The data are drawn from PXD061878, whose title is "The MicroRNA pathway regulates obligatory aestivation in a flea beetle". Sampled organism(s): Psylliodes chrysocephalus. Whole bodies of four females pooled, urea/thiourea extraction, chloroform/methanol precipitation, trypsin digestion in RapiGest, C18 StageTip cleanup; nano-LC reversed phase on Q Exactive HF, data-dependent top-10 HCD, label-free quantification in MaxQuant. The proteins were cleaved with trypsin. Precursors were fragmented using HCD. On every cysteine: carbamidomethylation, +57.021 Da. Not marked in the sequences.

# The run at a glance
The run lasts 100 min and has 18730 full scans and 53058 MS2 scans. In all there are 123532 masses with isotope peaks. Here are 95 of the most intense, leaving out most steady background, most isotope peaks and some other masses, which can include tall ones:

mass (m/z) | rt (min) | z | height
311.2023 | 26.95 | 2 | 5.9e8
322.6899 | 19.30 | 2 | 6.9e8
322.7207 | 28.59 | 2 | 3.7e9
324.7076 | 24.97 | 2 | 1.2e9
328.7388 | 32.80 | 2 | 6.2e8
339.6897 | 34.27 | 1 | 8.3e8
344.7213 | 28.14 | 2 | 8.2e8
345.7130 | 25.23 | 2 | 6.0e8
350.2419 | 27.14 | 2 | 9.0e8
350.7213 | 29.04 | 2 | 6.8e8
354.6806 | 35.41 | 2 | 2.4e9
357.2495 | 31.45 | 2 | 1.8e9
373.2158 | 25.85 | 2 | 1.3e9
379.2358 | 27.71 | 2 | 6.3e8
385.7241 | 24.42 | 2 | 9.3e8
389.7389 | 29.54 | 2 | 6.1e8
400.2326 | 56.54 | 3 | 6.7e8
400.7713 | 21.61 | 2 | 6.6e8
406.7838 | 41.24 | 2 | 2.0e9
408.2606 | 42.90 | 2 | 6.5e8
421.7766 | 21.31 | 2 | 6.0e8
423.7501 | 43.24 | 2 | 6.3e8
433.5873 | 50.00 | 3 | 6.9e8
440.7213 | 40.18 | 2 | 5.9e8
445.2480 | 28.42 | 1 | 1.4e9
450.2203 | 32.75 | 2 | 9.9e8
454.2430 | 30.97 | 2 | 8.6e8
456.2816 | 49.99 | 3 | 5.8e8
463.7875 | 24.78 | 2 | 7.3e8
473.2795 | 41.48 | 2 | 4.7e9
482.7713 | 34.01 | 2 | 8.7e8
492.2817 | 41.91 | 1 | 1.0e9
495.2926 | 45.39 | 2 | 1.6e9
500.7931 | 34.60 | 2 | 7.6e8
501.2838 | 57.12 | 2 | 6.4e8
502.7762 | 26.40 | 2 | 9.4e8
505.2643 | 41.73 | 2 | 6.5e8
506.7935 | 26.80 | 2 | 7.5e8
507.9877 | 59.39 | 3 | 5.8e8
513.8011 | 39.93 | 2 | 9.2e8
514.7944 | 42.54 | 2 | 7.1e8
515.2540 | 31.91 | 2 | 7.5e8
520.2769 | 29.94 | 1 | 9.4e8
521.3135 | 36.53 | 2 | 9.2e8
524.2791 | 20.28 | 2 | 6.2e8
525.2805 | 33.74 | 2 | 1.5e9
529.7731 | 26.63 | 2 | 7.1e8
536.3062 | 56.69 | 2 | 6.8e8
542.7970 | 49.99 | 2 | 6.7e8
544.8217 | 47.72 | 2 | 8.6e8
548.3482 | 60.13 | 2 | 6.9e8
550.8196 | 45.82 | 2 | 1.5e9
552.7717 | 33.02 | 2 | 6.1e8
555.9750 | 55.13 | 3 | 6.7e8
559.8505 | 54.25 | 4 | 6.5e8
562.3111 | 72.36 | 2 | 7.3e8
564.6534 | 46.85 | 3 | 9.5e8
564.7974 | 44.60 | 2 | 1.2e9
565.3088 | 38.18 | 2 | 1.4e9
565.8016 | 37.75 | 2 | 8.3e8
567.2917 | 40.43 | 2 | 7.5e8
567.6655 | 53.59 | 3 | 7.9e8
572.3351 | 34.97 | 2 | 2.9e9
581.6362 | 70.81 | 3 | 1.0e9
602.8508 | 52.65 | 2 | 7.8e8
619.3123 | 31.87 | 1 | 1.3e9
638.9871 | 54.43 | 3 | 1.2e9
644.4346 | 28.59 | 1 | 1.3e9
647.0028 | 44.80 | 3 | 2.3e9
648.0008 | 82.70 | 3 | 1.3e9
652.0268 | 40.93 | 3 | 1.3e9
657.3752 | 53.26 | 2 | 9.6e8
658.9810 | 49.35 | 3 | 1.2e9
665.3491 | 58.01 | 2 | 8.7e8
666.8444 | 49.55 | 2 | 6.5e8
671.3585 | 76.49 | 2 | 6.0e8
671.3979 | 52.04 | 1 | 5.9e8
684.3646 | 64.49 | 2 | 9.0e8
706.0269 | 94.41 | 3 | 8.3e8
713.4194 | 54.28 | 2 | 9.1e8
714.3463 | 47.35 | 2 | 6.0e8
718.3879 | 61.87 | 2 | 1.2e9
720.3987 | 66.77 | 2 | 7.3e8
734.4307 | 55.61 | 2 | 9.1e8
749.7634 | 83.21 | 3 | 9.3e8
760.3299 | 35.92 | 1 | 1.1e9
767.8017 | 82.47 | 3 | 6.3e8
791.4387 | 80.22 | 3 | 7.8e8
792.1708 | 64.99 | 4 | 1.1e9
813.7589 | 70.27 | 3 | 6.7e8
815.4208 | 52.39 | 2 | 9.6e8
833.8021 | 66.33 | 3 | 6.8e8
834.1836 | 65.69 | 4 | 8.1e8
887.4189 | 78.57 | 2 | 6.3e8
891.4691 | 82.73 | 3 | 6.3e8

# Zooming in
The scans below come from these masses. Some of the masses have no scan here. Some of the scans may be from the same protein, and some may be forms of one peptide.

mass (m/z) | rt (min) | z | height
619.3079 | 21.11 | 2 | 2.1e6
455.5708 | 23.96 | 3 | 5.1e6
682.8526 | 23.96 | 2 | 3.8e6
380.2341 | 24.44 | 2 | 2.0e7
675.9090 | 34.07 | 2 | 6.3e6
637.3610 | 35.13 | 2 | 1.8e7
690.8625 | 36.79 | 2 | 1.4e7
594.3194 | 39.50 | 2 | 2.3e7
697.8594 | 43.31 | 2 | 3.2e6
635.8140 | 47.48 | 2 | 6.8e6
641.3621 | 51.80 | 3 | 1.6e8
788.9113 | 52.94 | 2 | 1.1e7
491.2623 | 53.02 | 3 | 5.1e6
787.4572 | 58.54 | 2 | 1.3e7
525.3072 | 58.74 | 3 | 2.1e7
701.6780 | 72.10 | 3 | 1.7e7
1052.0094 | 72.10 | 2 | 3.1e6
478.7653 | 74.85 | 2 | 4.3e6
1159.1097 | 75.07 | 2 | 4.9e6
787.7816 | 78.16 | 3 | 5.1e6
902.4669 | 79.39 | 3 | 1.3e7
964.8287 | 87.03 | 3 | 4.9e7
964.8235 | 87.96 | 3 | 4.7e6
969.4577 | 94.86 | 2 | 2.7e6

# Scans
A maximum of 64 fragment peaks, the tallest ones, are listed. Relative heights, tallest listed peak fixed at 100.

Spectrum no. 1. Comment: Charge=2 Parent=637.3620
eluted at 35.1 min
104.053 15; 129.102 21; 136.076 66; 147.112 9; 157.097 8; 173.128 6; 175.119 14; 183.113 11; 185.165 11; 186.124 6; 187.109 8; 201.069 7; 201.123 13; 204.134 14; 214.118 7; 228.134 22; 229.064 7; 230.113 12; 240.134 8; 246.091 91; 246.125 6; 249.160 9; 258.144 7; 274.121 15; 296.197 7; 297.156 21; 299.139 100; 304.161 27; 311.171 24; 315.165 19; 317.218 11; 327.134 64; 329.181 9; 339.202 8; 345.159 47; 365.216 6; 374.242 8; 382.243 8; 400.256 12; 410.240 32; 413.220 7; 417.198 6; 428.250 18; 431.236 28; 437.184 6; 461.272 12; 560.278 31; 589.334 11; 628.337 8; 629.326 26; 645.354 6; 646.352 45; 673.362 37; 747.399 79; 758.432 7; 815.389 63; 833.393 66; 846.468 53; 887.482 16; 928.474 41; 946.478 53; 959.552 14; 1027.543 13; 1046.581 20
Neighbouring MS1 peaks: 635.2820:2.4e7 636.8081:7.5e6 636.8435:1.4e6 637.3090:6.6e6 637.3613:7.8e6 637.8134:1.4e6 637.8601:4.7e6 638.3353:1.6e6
What it could be:
1. GAVSLVTGGASGLGK (0.99)
Marked peaks:
147.112,y1
204.134,y2
317.218,y3
374.242,y4
461.272,y5
589.334,y7
646.352,y8
747.399,y9
846.468,y10
959.552,y11
1046.581,y12
228.134,b3
315.165,b4
428.250,b5
129.102,y1-H2O
186.124,y2-H2O
187.109,y2-NH3
628.337,y8-H2O
629.326,y8-NH3
297.156,b4-H2O
410.240,b5-H2O
400.256,a5
240.134,int(AVS-H2O)
258.144,int(AVS)
329.181,int(ASGL)
Probable co-eluting peptide: YYICLEGQAR, 2+, precursor 636.81. Ions: y1 175.119, b2 327.134, y4 431.236, y5 560.278, y6 673.362, y7 833.393, y8 946.478

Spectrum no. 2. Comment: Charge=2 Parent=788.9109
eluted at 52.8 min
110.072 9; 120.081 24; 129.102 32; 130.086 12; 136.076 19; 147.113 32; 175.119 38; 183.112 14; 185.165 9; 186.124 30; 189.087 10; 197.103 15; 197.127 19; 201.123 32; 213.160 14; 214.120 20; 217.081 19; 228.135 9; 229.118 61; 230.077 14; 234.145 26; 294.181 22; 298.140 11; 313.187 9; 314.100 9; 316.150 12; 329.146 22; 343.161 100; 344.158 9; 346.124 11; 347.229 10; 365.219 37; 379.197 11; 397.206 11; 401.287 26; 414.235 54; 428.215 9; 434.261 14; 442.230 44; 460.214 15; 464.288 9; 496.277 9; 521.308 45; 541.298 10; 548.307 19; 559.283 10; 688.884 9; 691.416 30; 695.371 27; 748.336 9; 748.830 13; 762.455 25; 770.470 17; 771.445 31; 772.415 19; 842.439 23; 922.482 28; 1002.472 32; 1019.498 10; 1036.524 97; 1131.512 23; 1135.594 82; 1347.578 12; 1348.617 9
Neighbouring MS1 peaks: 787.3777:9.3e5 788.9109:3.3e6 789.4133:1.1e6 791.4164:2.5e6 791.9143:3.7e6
What it could be:
1. LDNVVNCAGIGVAFK (0.99)
Marked peaks:
147.113,y1
294.181,y2
365.219,y3
464.288,y4
521.308,y5
691.416,y7
762.455,y8
922.482,y9
1036.524,y10
1135.594,y11
229.118,b2
343.161,b3
442.230,b4
541.298,b5
129.102,y1-H2O
130.086,y1-NH3
1019.498,y10-NH3
201.123,a2
414.235,a4
186.124,int(NV-CO)
214.120,int(NV)
228.135,int(GIG)
230.077,int(DN)
313.187,int(NVV)
329.146,int(DNV)
428.215,int(DNVV)
120.081,imm F

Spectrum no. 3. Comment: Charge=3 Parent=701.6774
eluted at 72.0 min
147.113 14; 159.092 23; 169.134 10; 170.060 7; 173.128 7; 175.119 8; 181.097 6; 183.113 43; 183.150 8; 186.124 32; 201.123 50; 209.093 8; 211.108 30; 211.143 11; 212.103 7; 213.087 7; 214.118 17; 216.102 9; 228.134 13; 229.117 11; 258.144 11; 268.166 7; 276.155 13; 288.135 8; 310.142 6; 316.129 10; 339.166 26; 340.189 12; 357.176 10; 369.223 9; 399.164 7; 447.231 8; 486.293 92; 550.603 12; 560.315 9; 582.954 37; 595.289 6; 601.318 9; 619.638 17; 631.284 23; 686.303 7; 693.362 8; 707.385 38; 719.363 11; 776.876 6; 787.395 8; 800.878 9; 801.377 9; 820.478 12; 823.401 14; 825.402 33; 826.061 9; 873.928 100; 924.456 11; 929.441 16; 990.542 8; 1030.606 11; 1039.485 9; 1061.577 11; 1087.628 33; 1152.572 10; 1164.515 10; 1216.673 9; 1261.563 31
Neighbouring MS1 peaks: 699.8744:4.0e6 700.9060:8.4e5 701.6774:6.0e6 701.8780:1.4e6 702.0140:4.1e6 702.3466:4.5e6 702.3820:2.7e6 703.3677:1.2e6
What it could be:
1. EVQPPDWVLDHWDPLEK (0.99)
Marked peaks:
147.113,y1
276.155,y2
486.293,y4
601.318,y5
787.395,y6
924.456,y7
1039.485,y8
1152.572,y9
719.363,y11^2
776.876,y12^2
825.402,y13^2
873.928,y14^2
582.954,y14^3
229.117,b2
357.176,b3
258.144,y2-H2O
929.441,y15-NH3^2
211.108,b2-H2O
339.166,b3-H2O
201.123,a2
183.150,int(PL-CO)
211.143,int(PL)
213.087,int(PD)
228.134,int(VQ)
310.142,int(PPD)
340.189,int(PLE)
399.164,int(PDW)
595.289,int(PPDWV)
159.092,imm W

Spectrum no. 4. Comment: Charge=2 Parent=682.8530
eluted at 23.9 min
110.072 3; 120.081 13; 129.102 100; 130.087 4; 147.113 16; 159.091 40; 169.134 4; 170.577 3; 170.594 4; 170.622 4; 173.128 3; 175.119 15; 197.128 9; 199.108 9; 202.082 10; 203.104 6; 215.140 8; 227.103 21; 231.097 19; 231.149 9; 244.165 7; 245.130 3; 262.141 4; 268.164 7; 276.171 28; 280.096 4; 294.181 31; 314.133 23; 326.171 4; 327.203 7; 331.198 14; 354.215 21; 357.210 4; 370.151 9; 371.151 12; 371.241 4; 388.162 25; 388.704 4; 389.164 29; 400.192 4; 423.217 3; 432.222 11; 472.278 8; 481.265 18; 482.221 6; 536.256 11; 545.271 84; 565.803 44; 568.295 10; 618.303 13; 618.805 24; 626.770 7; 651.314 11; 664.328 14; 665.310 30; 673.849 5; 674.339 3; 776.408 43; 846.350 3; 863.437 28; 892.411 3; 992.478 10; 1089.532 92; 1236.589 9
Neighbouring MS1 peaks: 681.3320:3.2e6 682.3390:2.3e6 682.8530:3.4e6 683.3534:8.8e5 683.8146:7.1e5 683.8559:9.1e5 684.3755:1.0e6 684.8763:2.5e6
What it could be:
1. KFPESPGGVAYGR (0.99)
Marked peaks:
175.119,y1
776.408,y8
388.704,y8^2
863.437,y9
432.222,y9^2
992.478,y10
1089.532,y11
545.271,y11^2
1236.589,y12
618.805,y12^2
276.171,b2
423.217,y9-H2O^2
536.256,y11-H2O^2
673.849,precursor-H2O^2
674.339,precursor-NH3^2
314.133,int(PES)
120.081,imm F

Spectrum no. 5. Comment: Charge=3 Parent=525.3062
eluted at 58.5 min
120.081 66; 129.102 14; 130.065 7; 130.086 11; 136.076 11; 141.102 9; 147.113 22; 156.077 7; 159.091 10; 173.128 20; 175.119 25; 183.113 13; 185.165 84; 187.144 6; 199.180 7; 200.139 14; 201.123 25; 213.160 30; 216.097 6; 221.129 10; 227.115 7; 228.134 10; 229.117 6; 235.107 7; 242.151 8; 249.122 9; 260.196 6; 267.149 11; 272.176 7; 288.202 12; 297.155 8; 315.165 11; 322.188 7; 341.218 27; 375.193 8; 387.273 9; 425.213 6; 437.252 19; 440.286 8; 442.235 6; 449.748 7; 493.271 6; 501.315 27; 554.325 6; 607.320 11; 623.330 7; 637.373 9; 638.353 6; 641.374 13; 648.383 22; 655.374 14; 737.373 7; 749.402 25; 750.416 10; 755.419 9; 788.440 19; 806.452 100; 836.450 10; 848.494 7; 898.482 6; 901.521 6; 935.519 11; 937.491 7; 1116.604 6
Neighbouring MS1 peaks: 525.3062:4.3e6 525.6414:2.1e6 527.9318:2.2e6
What it could be:
1. VIQVNTIGTFNVIR (0.99)
Marked peaks:
175.119,y1
288.202,y2
387.273,y3
501.315,y4
648.383,y5
806.452,y7
213.160,b2
341.218,b3
440.286,b4
554.325,b5
655.374,b6
788.440,y7-H2O
901.521,y8-H2O
1116.604,y10-H2O
637.373,b6-H2O
638.353,b6-NH3
185.165,a2
200.139,int(QV-CO)
216.097,int(NT)
221.129,int(TF-CO)
228.134,int(QV)
242.151,int(IQ)
249.122,int(TF)
297.155,int(VNT-H2O)
315.165,int(VNT)
120.081,imm F

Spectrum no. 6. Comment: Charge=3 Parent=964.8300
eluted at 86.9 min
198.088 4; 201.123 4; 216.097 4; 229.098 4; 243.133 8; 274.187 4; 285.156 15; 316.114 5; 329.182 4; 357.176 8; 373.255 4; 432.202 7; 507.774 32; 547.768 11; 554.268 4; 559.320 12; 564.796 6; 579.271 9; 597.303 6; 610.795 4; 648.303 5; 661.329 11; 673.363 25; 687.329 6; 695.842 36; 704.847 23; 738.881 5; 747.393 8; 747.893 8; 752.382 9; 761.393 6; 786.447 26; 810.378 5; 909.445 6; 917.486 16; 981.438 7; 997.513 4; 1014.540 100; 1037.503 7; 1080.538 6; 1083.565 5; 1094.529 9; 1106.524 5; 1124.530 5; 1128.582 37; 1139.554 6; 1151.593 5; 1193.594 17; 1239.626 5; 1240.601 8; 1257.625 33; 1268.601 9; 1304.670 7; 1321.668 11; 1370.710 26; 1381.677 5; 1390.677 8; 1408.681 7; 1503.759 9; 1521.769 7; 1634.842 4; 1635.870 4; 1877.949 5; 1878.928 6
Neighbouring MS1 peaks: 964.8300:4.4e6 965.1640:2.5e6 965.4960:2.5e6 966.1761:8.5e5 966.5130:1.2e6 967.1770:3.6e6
What it could be:
1. LGNPDEFAHLVQSIIENPMLNGEVVR via the M+1 peak (0.99)
Marked peaks:
274.187,y2
373.255,y3
559.320,y5
673.363,y6
786.447,y7
917.486,y8
1014.540,y9
507.774,y9^2
1128.582,y10
564.796,y10^2
1257.625,y11
1370.710,y12
285.156,b3
981.438,b9
1094.529,b10
547.768,b10^2
1193.594,b11
597.303,b11^2
661.329,b12^2
1408.681,b13
704.847,b13^2
1521.769,b14
761.393,b14^2
1634.842,b15
1877.949,b17
997.513,y9-NH3
1239.626,y11-H2O
1240.601,y11-NH3
1390.677,b13-H2O
695.842,b13-H2O^2
1503.759,b14-H2O
752.382,b14-H2O^2
198.088,int(QS-H2O)
201.123,int(SI)
216.097,int(QS)
229.098,int(PM)
243.133,int(IE)
329.182,int(QSI)
357.176,int(IEN)

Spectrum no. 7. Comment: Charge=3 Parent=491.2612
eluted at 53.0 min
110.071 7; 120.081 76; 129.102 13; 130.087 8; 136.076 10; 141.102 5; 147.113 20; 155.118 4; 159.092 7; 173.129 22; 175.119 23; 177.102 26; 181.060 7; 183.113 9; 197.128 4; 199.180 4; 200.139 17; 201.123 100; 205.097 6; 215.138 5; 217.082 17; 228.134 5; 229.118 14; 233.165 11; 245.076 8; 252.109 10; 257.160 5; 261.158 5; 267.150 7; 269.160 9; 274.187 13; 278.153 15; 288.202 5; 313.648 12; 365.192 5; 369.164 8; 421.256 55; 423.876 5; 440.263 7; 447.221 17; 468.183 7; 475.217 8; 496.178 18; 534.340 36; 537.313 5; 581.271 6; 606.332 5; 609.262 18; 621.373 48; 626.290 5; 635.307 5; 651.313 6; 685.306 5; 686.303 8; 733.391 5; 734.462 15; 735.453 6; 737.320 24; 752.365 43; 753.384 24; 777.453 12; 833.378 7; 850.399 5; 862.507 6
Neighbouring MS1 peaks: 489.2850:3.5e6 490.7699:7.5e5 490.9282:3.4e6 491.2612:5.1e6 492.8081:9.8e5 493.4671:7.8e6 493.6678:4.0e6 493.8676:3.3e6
What it could be:
1. DENHIQLSLFVR via the M+1 peak (0.99)
Marked peaks:
175.119,y1
274.187,y2
421.256,y3
534.340,y4
621.373,y5
734.462,y6
862.507,y7
245.076,b2
496.178,b4
609.262,b5
737.320,b6
369.164,b6^2
850.399,b7
257.160,y2-NH3
833.378,b7-NH3
217.082,a2
468.183,a4
581.271,a5
173.129,int(LS-CO)
183.113,int(LS-H2O)
201.123,int(LS)
233.165,int(LF-CO)
252.109,int(NH)
261.158,int(LF)
365.192,int(NHI)
110.071,imm H
120.081,imm F

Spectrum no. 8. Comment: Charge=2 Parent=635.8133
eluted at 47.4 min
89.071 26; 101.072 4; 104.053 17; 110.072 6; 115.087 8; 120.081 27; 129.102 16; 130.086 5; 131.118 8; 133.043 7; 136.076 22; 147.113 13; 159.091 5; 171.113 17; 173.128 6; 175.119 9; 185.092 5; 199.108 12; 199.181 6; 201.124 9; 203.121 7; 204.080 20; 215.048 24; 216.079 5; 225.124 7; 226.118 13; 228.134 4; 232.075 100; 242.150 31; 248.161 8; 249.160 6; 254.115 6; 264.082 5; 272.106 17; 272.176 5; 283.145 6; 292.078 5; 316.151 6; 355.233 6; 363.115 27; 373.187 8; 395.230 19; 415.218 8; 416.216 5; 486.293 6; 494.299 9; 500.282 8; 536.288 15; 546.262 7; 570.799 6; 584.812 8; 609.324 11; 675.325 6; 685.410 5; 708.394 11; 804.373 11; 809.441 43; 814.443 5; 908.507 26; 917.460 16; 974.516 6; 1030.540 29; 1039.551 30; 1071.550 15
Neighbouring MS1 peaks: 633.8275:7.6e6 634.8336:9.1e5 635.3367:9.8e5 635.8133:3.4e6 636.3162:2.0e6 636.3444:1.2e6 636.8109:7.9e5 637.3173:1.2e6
What it could be:
1. ACMVTVDVFTK (0.99)
Marked peaks:
147.113,y1
248.161,y2
395.230,y3
494.299,y4
609.324,y5
708.394,y6
809.441,y7
908.507,y8
1039.551,y9
232.075,b2
363.115,b3
129.102,y1-H2O
130.086,y1-NH3
204.080,a2
173.128,int(VT-CO)
201.124,int(VT)
264.082,int(CM-CO)
292.078,int(CM)
316.151,int(TVD)
415.218,int(VTVD)
104.053,imm M
120.081,imm F
133.043,imm C(cam)

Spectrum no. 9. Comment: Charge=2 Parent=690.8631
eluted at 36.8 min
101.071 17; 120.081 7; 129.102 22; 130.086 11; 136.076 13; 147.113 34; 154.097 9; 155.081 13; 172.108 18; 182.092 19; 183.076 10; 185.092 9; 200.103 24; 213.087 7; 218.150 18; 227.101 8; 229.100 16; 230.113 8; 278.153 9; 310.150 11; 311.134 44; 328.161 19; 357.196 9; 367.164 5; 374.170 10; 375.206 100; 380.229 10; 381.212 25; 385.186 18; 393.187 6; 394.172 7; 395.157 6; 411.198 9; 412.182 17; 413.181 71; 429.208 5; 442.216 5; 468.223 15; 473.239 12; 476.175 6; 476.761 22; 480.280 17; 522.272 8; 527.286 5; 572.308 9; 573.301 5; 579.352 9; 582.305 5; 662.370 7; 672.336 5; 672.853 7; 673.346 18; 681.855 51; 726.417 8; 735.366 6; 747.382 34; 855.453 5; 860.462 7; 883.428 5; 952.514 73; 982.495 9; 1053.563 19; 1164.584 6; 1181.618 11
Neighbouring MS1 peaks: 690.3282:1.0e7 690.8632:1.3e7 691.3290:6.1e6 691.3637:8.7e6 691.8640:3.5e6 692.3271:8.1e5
What it could be:
1. QAQTPEFVVYAK (0.75)
Marked peaks:
147.113,y1
218.150,y2
381.212,y3
480.280,y4
579.352,y5
726.417,y6
855.453,y7
952.514,y8
476.761,y8^2
1053.563,y9
527.286,y9^2
1181.618,y10
200.103,b2
328.161,b3
429.208,b4
129.102,y1-H2O
130.086,y1-NH3
1164.584,y10-NH3
582.305,y10-H2O^2
182.092,b2-H2O
183.076,b2-NH3
310.150,b3-H2O
311.134,b3-NH3
411.198,b4-H2O
412.182,b4-NH3
883.428,b8-H2O
982.495,b9-H2O
101.071,a1
172.108,a2
681.855,precursor-H2O^2
227.101,int(PE)
230.113,int(QT)
374.170,int(PEF)
473.239,int(PEFV)
572.308,int(PEFVV)
735.366,int(PEFVVY)
120.081,imm F
136.076,imm Y

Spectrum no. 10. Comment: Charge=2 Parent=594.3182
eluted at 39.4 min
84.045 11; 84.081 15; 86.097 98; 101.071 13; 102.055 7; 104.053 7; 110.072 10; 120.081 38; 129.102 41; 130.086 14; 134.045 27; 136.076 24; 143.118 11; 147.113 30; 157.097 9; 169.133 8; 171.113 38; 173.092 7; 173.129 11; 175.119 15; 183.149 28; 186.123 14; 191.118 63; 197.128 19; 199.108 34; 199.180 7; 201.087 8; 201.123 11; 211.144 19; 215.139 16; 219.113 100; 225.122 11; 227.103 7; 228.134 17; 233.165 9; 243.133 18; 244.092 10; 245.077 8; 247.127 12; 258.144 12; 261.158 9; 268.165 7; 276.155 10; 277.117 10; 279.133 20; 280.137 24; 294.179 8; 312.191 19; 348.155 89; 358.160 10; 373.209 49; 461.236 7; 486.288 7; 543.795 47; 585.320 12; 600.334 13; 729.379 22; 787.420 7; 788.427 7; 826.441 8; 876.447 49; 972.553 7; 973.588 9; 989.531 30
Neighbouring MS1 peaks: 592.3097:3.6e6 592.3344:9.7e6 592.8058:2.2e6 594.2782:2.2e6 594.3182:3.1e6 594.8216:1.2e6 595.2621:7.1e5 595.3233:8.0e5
What it could be:
1. TPLFENLPEK (0.99)
Marked peaks:
147.113,y1
276.155,y2
373.209,y3
486.288,y4
600.334,y5
729.379,y6
876.447,y7
989.531,y8
543.795,y9^2
199.108,b2
312.191,b3
129.102,y1-H2O
130.086,y1-NH3
258.144,y2-H2O
294.179,b3-H2O
171.113,a2
585.320,precursor-H2O^2
84.045,imm E-H2O
84.081,imm K-NH3
86.097,imm L/I
102.055,imm E
120.081,imm F

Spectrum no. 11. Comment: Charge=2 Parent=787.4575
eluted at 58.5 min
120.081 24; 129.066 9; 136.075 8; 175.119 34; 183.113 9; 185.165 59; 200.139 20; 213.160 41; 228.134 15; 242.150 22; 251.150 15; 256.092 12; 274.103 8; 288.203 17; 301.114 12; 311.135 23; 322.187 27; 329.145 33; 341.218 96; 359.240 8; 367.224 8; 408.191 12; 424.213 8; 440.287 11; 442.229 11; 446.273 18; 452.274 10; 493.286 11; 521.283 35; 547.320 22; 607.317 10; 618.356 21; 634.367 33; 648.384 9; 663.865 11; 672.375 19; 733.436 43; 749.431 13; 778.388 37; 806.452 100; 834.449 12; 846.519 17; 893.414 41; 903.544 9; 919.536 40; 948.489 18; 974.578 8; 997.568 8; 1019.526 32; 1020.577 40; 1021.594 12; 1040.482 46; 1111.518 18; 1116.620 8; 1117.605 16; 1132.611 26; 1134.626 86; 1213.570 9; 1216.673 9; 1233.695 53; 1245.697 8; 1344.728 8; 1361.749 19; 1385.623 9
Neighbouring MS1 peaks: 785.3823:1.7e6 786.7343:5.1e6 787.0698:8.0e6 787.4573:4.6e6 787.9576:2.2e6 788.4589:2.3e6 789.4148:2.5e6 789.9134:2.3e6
The same neutral mass as scan 5, at another charge and at about the same time. The peaks in common include that scan's b2, b3, b4, y1, y2, y5 and y7.
What it could be:
1. VIQVNTIGTFNVIR (0.99)
Marked peaks:
175.119,y1
288.203,y2
648.384,y5
749.431,y6
806.452,y7
919.536,y8
1020.577,y9
1134.626,y10
1233.695,y11
1361.749,y12
213.160,b2
341.218,b3
440.287,b4
1116.620,y10-H2O
1117.605,y10-NH3
1216.673,y11-NH3
1344.728,y12-NH3
672.375,y12-H2O^2
185.165,a2
200.139,int(QV-CO)
228.134,int(QV)
242.150,int(IQ)
120.081,imm F
Probable co-eluting peptide: EAQILANGAVGIDFR, 2+, precursor 787.42. Ions: y2 322.187, b3 329.145, b4 442.229, y5 607.317, y8 834.449, y9 948.489, y10 1019.526, y11 1132.611, y12 1245.697

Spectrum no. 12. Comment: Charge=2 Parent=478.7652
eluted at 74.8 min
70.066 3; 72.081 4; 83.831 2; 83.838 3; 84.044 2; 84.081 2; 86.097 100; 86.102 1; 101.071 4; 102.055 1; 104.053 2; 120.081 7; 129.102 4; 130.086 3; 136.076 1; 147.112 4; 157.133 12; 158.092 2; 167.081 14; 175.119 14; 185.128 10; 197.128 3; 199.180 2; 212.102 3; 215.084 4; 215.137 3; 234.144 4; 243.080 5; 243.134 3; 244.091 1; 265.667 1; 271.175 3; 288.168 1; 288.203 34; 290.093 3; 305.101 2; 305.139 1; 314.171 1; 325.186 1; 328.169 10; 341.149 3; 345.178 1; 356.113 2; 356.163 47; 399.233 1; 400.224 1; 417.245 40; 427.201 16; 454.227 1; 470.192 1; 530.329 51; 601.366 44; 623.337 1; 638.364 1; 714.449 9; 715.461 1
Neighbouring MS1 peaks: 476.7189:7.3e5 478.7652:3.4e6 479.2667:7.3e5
What it could be:
1. (pyro)-QMLALELR (0.99)
Marked peaks:
175.119,y1
288.203,y2
417.245,y3
530.329,y4
265.667,y4^2
601.366,y5
714.449,y6
243.080,b2
356.163,b3
427.201,b4
158.092,y1-NH3
271.175,y2-NH3
399.233,y3-H2O
84.044,a1
215.084,a2
328.169,a3
157.133,int(LA-CO)
185.128,int(LA)
215.137,int(LE-CO)
243.134,int(LE)
314.171,int(ALE)
86.097,imm L/I
101.071,imm Q
102.055,imm E
104.053,imm M

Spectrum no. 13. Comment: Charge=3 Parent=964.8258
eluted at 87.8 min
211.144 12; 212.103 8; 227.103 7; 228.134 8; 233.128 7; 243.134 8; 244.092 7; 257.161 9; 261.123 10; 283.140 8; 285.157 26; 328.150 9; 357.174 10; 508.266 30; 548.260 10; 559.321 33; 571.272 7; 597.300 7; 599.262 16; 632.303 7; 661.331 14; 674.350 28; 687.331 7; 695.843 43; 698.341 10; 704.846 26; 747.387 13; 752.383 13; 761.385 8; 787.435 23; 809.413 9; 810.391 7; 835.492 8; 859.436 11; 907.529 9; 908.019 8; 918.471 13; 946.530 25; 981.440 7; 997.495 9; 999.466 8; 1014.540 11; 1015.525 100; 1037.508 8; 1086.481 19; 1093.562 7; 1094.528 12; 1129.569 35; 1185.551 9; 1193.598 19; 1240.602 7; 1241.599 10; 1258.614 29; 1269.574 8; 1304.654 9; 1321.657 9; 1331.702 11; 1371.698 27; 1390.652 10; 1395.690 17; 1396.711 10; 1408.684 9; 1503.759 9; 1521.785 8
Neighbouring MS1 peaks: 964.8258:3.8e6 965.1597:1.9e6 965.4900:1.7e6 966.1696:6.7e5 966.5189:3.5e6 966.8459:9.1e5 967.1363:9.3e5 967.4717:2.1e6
What it could be:
1. LGNPDEFAHLVQSIIENPMLN(deam)GEVVR (0.99)
Marked peaks:
559.321,y5
674.350,y6
787.435,y7
918.471,y8
1015.525,y9
508.266,y9^2
1129.569,y10
1258.614,y11
1371.698,y12
1304.654,y23^2
285.157,b3
981.440,b9
1094.528,b10
1193.598,b11
597.300,b11^2
1321.657,b12
661.331,b12^2
1408.684,b13
704.846,b13^2
1521.785,b14
761.385,b14^2
1240.602,y11-H2O
1241.599,y11-NH3
695.843,b13-H2O^2
1503.759,b14-H2O
752.383,b14-H2O^2
809.413,b15-NH3^2
257.161,a3
212.103,int(NP)
228.134,int(VQ)
243.134,int(IE)
244.092,int(EN)

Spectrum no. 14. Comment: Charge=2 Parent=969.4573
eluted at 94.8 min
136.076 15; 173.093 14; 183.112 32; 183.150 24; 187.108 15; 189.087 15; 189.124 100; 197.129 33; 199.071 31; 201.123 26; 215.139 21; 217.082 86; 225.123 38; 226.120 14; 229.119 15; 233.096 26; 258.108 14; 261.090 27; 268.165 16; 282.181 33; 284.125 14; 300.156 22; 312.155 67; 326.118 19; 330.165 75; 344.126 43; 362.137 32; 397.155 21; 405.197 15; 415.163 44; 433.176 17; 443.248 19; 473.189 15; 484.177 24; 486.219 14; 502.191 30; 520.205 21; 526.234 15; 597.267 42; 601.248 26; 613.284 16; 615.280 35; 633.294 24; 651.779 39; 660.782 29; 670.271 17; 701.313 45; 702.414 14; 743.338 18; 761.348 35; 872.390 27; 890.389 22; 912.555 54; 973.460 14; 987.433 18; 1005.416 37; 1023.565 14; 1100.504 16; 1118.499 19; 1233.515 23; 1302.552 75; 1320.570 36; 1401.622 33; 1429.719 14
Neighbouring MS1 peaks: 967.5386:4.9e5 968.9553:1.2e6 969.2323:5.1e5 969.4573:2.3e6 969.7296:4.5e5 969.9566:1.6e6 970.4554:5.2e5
What it could be:
1. EMTASLQEDLDSVLSELG via the M+1 peak (0.99)
Marked peaks:
189.124,y2
405.197,y4
261.090,b2
362.137,b3
433.176,b4
520.205,b5
633.294,b6
761.348,b7
890.389,b8
1005.416,b9
1118.499,b10
1233.515,b11
1320.570,b12
300.156,y3-H2O
344.126,b3-H2O
415.163,b4-H2O
502.191,b5-H2O
615.280,b6-H2O
743.338,b7-H2O
872.390,b8-H2O
1100.504,b10-H2O
1302.552,b12-H2O
1401.622,b13-H2O
233.096,a2
173.093,int(TA)
183.112,int(SL-H2O)
187.108,int(SV)
189.087,int(SE-CO)
199.071,int(SE-H2O)
201.123,int(SL)
217.082,int(SE)
229.119,int(DL)
258.108,int(QE)
312.155,int(LSE-H2O)
330.165,int(LSE)
443.248,int(LSEL)
473.189,int(EDLD)
486.219,int(LQED)

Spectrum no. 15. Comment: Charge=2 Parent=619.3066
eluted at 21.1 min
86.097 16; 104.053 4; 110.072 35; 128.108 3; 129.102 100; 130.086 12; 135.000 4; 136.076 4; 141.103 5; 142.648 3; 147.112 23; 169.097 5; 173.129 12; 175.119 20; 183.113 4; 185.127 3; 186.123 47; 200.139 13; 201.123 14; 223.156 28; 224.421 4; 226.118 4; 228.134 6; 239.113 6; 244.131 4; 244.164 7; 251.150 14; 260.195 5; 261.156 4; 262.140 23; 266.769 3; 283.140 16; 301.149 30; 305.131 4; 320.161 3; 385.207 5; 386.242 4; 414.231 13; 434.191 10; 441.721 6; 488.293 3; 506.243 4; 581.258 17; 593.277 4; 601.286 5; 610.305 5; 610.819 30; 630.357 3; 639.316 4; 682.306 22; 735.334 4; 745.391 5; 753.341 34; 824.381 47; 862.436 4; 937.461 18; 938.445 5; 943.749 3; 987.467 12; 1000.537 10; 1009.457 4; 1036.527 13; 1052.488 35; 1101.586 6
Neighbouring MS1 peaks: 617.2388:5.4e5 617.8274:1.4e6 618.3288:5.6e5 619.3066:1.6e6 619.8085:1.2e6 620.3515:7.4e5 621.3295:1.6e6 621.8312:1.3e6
What it could be:
1. GKDLAATFGDDK (0.99)
Marked peaks:
147.112,y1
262.140,y2
434.191,y4
581.258,y5
682.306,y6
753.341,y7
824.381,y8
937.461,y9
1052.488,y10
186.123,b2
301.149,b3
414.231,b4
129.102,y1-H2O
130.086,y1-NH3
244.131,y2-H2O
735.334,y7-H2O
169.097,b2-NH3
283.140,b3-H2O
386.242,a4
610.305,precursor-H2O^2
185.127,int(LA)
320.161,int(ATF)
86.097,imm L/I

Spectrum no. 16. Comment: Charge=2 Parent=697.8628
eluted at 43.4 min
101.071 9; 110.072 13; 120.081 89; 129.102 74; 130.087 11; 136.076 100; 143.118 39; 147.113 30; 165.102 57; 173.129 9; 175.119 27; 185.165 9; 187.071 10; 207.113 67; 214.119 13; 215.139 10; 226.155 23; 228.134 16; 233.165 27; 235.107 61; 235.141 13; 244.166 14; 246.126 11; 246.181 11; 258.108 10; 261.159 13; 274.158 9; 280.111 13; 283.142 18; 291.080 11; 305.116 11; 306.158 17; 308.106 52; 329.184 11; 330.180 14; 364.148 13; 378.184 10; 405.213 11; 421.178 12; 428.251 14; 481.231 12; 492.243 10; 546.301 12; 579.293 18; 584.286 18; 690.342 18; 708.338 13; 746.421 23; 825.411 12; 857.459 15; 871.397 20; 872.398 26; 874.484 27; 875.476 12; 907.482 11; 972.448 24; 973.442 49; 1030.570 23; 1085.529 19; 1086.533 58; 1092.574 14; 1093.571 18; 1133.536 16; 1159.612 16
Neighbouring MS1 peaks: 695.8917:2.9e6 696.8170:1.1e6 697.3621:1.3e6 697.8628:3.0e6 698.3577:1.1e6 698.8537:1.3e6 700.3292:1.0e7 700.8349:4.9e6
What it could be:
1. YAEGVQSLNWVK via the M+1 peak (0.99)
Marked peaks:
147.113,y1
246.181,y2
546.301,y4
746.421,y6
874.484,y7
1030.570,y9
1159.612,y10
235.107,b2
364.148,b3
421.178,b4
129.102,y1-H2O
130.087,y1-NH3
857.459,y7-NH3
207.113,a2
258.108,int(AEG)
329.184,int(QSL)
428.251,int(VQSL)
101.071,imm Q
136.076,imm Y

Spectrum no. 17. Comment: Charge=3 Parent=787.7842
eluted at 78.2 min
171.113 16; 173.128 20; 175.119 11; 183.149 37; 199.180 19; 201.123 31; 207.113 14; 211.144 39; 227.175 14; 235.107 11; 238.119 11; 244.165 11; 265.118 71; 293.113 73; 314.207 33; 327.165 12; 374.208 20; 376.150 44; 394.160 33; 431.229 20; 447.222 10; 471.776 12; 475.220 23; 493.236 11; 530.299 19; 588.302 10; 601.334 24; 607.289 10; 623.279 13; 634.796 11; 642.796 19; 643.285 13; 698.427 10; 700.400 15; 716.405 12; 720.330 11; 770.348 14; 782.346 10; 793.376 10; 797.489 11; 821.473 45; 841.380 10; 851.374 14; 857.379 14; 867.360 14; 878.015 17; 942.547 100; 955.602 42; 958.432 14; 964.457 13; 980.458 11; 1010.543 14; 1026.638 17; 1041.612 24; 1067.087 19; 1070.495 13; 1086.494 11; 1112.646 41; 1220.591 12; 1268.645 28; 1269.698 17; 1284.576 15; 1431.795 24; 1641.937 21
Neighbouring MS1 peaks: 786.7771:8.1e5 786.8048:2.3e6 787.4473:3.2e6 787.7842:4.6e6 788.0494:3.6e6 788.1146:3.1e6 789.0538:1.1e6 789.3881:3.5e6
What it could be:
1. YETVILPIYGVAVPFHISTIK via the M+1 peak (0.99)
Marked peaks:
698.427,y6
942.547,y8
471.776,y8^2
1041.612,y9
1112.646,y10
1431.795,y13
716.405,y13^2
1641.937,y15
821.473,y15^2
878.015,y16^2
293.113,b2
394.160,b3
493.236,b4
376.150,b3-H2O
475.220,b4-H2O
588.302,b5-H2O
265.118,a2
171.113,int(VA)
173.128,int(TV-CO)
183.149,int(LP-CO)
199.180,int(IL-CO)
201.123,int(TV)
211.144,int(LP)
227.175,int(IL)
314.207,int(TVI)
374.208,int(PIY)
431.229,int(PIYG)
530.299,int(PIYGV)
601.334,int(PIYGVA)

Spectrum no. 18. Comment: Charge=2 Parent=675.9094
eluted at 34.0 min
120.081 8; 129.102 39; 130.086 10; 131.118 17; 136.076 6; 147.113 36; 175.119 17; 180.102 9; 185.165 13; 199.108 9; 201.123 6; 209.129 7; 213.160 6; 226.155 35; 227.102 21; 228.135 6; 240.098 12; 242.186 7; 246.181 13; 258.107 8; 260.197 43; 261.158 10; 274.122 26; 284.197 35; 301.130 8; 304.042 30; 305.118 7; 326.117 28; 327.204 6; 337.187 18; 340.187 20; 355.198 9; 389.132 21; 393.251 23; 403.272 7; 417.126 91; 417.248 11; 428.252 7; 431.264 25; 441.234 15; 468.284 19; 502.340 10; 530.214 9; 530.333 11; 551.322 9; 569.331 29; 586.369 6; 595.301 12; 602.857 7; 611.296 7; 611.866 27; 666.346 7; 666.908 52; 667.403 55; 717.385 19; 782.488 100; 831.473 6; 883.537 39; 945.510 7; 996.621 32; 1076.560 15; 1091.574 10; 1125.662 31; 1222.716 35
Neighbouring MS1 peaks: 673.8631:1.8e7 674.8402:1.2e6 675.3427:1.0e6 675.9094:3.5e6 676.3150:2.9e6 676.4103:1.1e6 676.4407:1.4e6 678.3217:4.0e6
What it could be:
1. KPELTPVAIVAGR (0.75)
Marked peaks:
175.119,y1
586.369,y6
782.488,y8
883.537,y9
996.621,y10
1125.662,y11
1222.716,y12
611.866,y12^2
226.155,b2
355.198,b3
468.284,b4
569.331,b5
602.857,y12-H2O^2
209.129,b2-NH3
337.187,b3-H2O
551.322,b5-H2O
327.204,a3
666.908,precursor-H2O^2
185.165,int(IV-CO)
199.108,int(TP)
213.160,int(IV)
227.102,int(PE)
228.135,int(VAG)
284.197,int(VAI)
340.187,int(PEL)
441.234,int(PELT)
667.403,precursor-H2O^2 M+1

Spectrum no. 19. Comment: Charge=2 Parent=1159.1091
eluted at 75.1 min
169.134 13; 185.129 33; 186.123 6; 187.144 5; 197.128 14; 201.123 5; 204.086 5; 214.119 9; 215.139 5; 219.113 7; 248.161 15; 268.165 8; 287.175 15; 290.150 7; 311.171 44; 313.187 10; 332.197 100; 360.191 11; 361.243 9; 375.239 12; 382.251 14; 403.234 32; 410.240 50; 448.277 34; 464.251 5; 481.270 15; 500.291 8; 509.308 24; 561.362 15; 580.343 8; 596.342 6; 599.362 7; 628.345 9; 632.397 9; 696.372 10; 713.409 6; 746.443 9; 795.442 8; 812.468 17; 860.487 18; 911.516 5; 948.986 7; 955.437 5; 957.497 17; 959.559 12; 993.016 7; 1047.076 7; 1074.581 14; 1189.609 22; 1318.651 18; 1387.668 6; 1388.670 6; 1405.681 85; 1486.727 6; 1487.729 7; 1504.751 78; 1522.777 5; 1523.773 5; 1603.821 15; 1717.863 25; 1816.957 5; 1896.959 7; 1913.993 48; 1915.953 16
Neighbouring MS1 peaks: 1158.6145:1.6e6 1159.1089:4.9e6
What it could be:
1. AIFAPVNVVSEDDVNNALSLTK via the M+1 peak (0.99)
Marked peaks:
248.161,y2
361.243,y3
448.277,y4
561.362,y5
632.397,y6
746.443,y7
860.487,y8
959.559,y9
1074.581,y10
1189.609,y11
1318.651,y12
1405.681,y13
1504.751,y14
1603.821,y15
1717.863,y16
1913.993,y18
957.497,y18^2
993.016,y19^2
185.129,b2
332.197,b3
403.234,b4
500.291,b5
599.362,b6
812.468,b8
1387.668,y13-H2O
1388.670,y13-NH3
1486.727,y14-H2O
1487.729,y14-NH3
1896.959,y18-NH3
948.986,y18-NH3^2
696.372,b7-NH3
795.442,b8-NH3
375.239,a4
169.134,int(PV-CO)
186.123,int(VN-CO)
187.144,int(LT-CO)
197.128,int(PV)
201.123,int(LS)
214.119,int(VN)
215.139,int(LT)
219.113,int(FA)
268.165,int(APV)
311.171,int(PVN)
313.187,int(VNV)
410.240,int(PVNV)
509.308,int(PVNVV)
596.342,int(PVNVVS)

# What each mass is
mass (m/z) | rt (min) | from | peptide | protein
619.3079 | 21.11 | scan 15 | GKDLAATFGDDK | 3-hydroxyacyl-CoA dehydrogenase type-2 (A0A9P0D7C0)
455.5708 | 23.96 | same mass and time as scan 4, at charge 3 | KFPESPGGVAYGR | NADH dehydrogenase [ubiquinone] 1 beta subcomplex subunit 9 (A0A9P0DBY4)
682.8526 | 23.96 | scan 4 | KFPESPGGVAYGR | NADH dehydrogenase [ubiquinone] 1 beta subcomplex subunit 9 (A0A9P0DBY4)
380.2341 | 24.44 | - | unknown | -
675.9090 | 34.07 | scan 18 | KPELTPVAIVAGR (uncertain) | -
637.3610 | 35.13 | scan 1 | GAVSLVTGGASGLGK | 3-hydroxyacyl-CoA dehydrogenase type-2 (A0A9P0D7C0)
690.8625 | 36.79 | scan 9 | QAQTPEFVVYAK (uncertain) | -
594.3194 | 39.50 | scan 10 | TPLFENLPEK | 3-hydroxyacyl-CoA dehydrogenase type-2 (A0A9P0D7C0)
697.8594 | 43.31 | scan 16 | YAEGVQSLNWVK via the M+1 peak | FACT complex subunit (A0A9P0CT49)
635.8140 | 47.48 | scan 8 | ACMVTVDVFTK | FACT complex subunit (A0A9P0CT49)
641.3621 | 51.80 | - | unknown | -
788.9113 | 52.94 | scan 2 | LDNVVNCAGIGVAFK | 3-hydroxyacyl-CoA dehydrogenase type-2 (A0A9P0D7C0)
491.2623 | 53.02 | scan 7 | DENHIQLSLFVR via the M+1 peak | FACT complex subunit (A0A9P0CT49)
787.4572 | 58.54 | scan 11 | VIQVNTIGTFNVIR | 3-hydroxyacyl-CoA dehydrogenase type-2 (A0A9P0D7C0)
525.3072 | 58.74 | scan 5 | VIQVNTIGTFNVIR | 3-hydroxyacyl-CoA dehydrogenase type-2 (A0A9P0D7C0)
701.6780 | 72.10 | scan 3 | EVQPPDWVLDHWDPLEK | NADH dehydrogenase [ubiquinone] 1 beta subcomplex subunit 9 (A0A9P0DBY4)
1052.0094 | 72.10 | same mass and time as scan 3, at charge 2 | EVQPPDWVLDHWDPLEK | NADH dehydrogenase [ubiquinone] 1 beta subcomplex subunit 9 (A0A9P0DBY4)
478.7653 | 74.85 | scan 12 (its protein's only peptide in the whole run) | (pyro)-QMLALELR | WH2 domain-containing protein (A0A9P0G4A8) (rests on one peptide)
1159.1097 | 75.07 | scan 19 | AIFAPVNVVSEDDVNNALSLTK via the M+1 peak | 3-hydroxyacyl-CoA dehydrogenase type-2 (A0A9P0D7C0)
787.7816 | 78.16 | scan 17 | YETVILPIYGVAVPFHISTIK via the M+1 peak | FACT complex subunit (A0A9P0CT49)
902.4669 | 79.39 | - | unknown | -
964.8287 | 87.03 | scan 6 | LGNPDEFAHLVQSIIENPMLNGEVVR via the M+1 peak | 3-hydroxyacyl-CoA dehydrogenase type-2 (A0A9P0D7C0)
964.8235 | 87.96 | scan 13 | LGNPDEFAHLVQSIIENPMLN(deam)GEVVR | 3-hydroxyacyl-CoA dehydrogenase type-2 (A0A9P0D7C0)
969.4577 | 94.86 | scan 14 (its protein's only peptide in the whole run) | EMTASLQEDLDSVLSELG via the M+1 peak | WH2 domain-containing protein (A0A9P0G4A8) (rests on one peptide)

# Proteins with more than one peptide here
- Scans 1, 2, 5, 6, 10, 11, 13, 15 and 19: 7 peptides of 3-hydroxyacyl-CoA dehydrogenase type-2 (PSYICH_LOCUS13078, A0A9P0D7C0). These scans cover residues 55-69, 92-125, 131-145, 163-176, 249-258 and 273-298 of its 307 residues.
- Scans 3 and 4: 2 peptides of NADH dehydrogenase [ubiquinone] 1 beta subcomplex subunit 9 (PSYICH_LOCUS13901, A0A9P0DBY4). These scans cover residues 80-109 of its 143 residues.
- Scans 7, 8, 16 and 17: 4 peptides of FACT complex subunit (PSYICH_LOCUS9484, A0A9P0CT49). These scans cover residues 95-106, 183-193, 537-557 and 895-906 of its 1132 residues.
- Scans 12 and 14: 2 peptides of WH2 domain-containing protein (PSYICH_LOCUS1287, A0A9P0G4A8). These scans cover residues 387-394 and 717-734 of its 734 residues.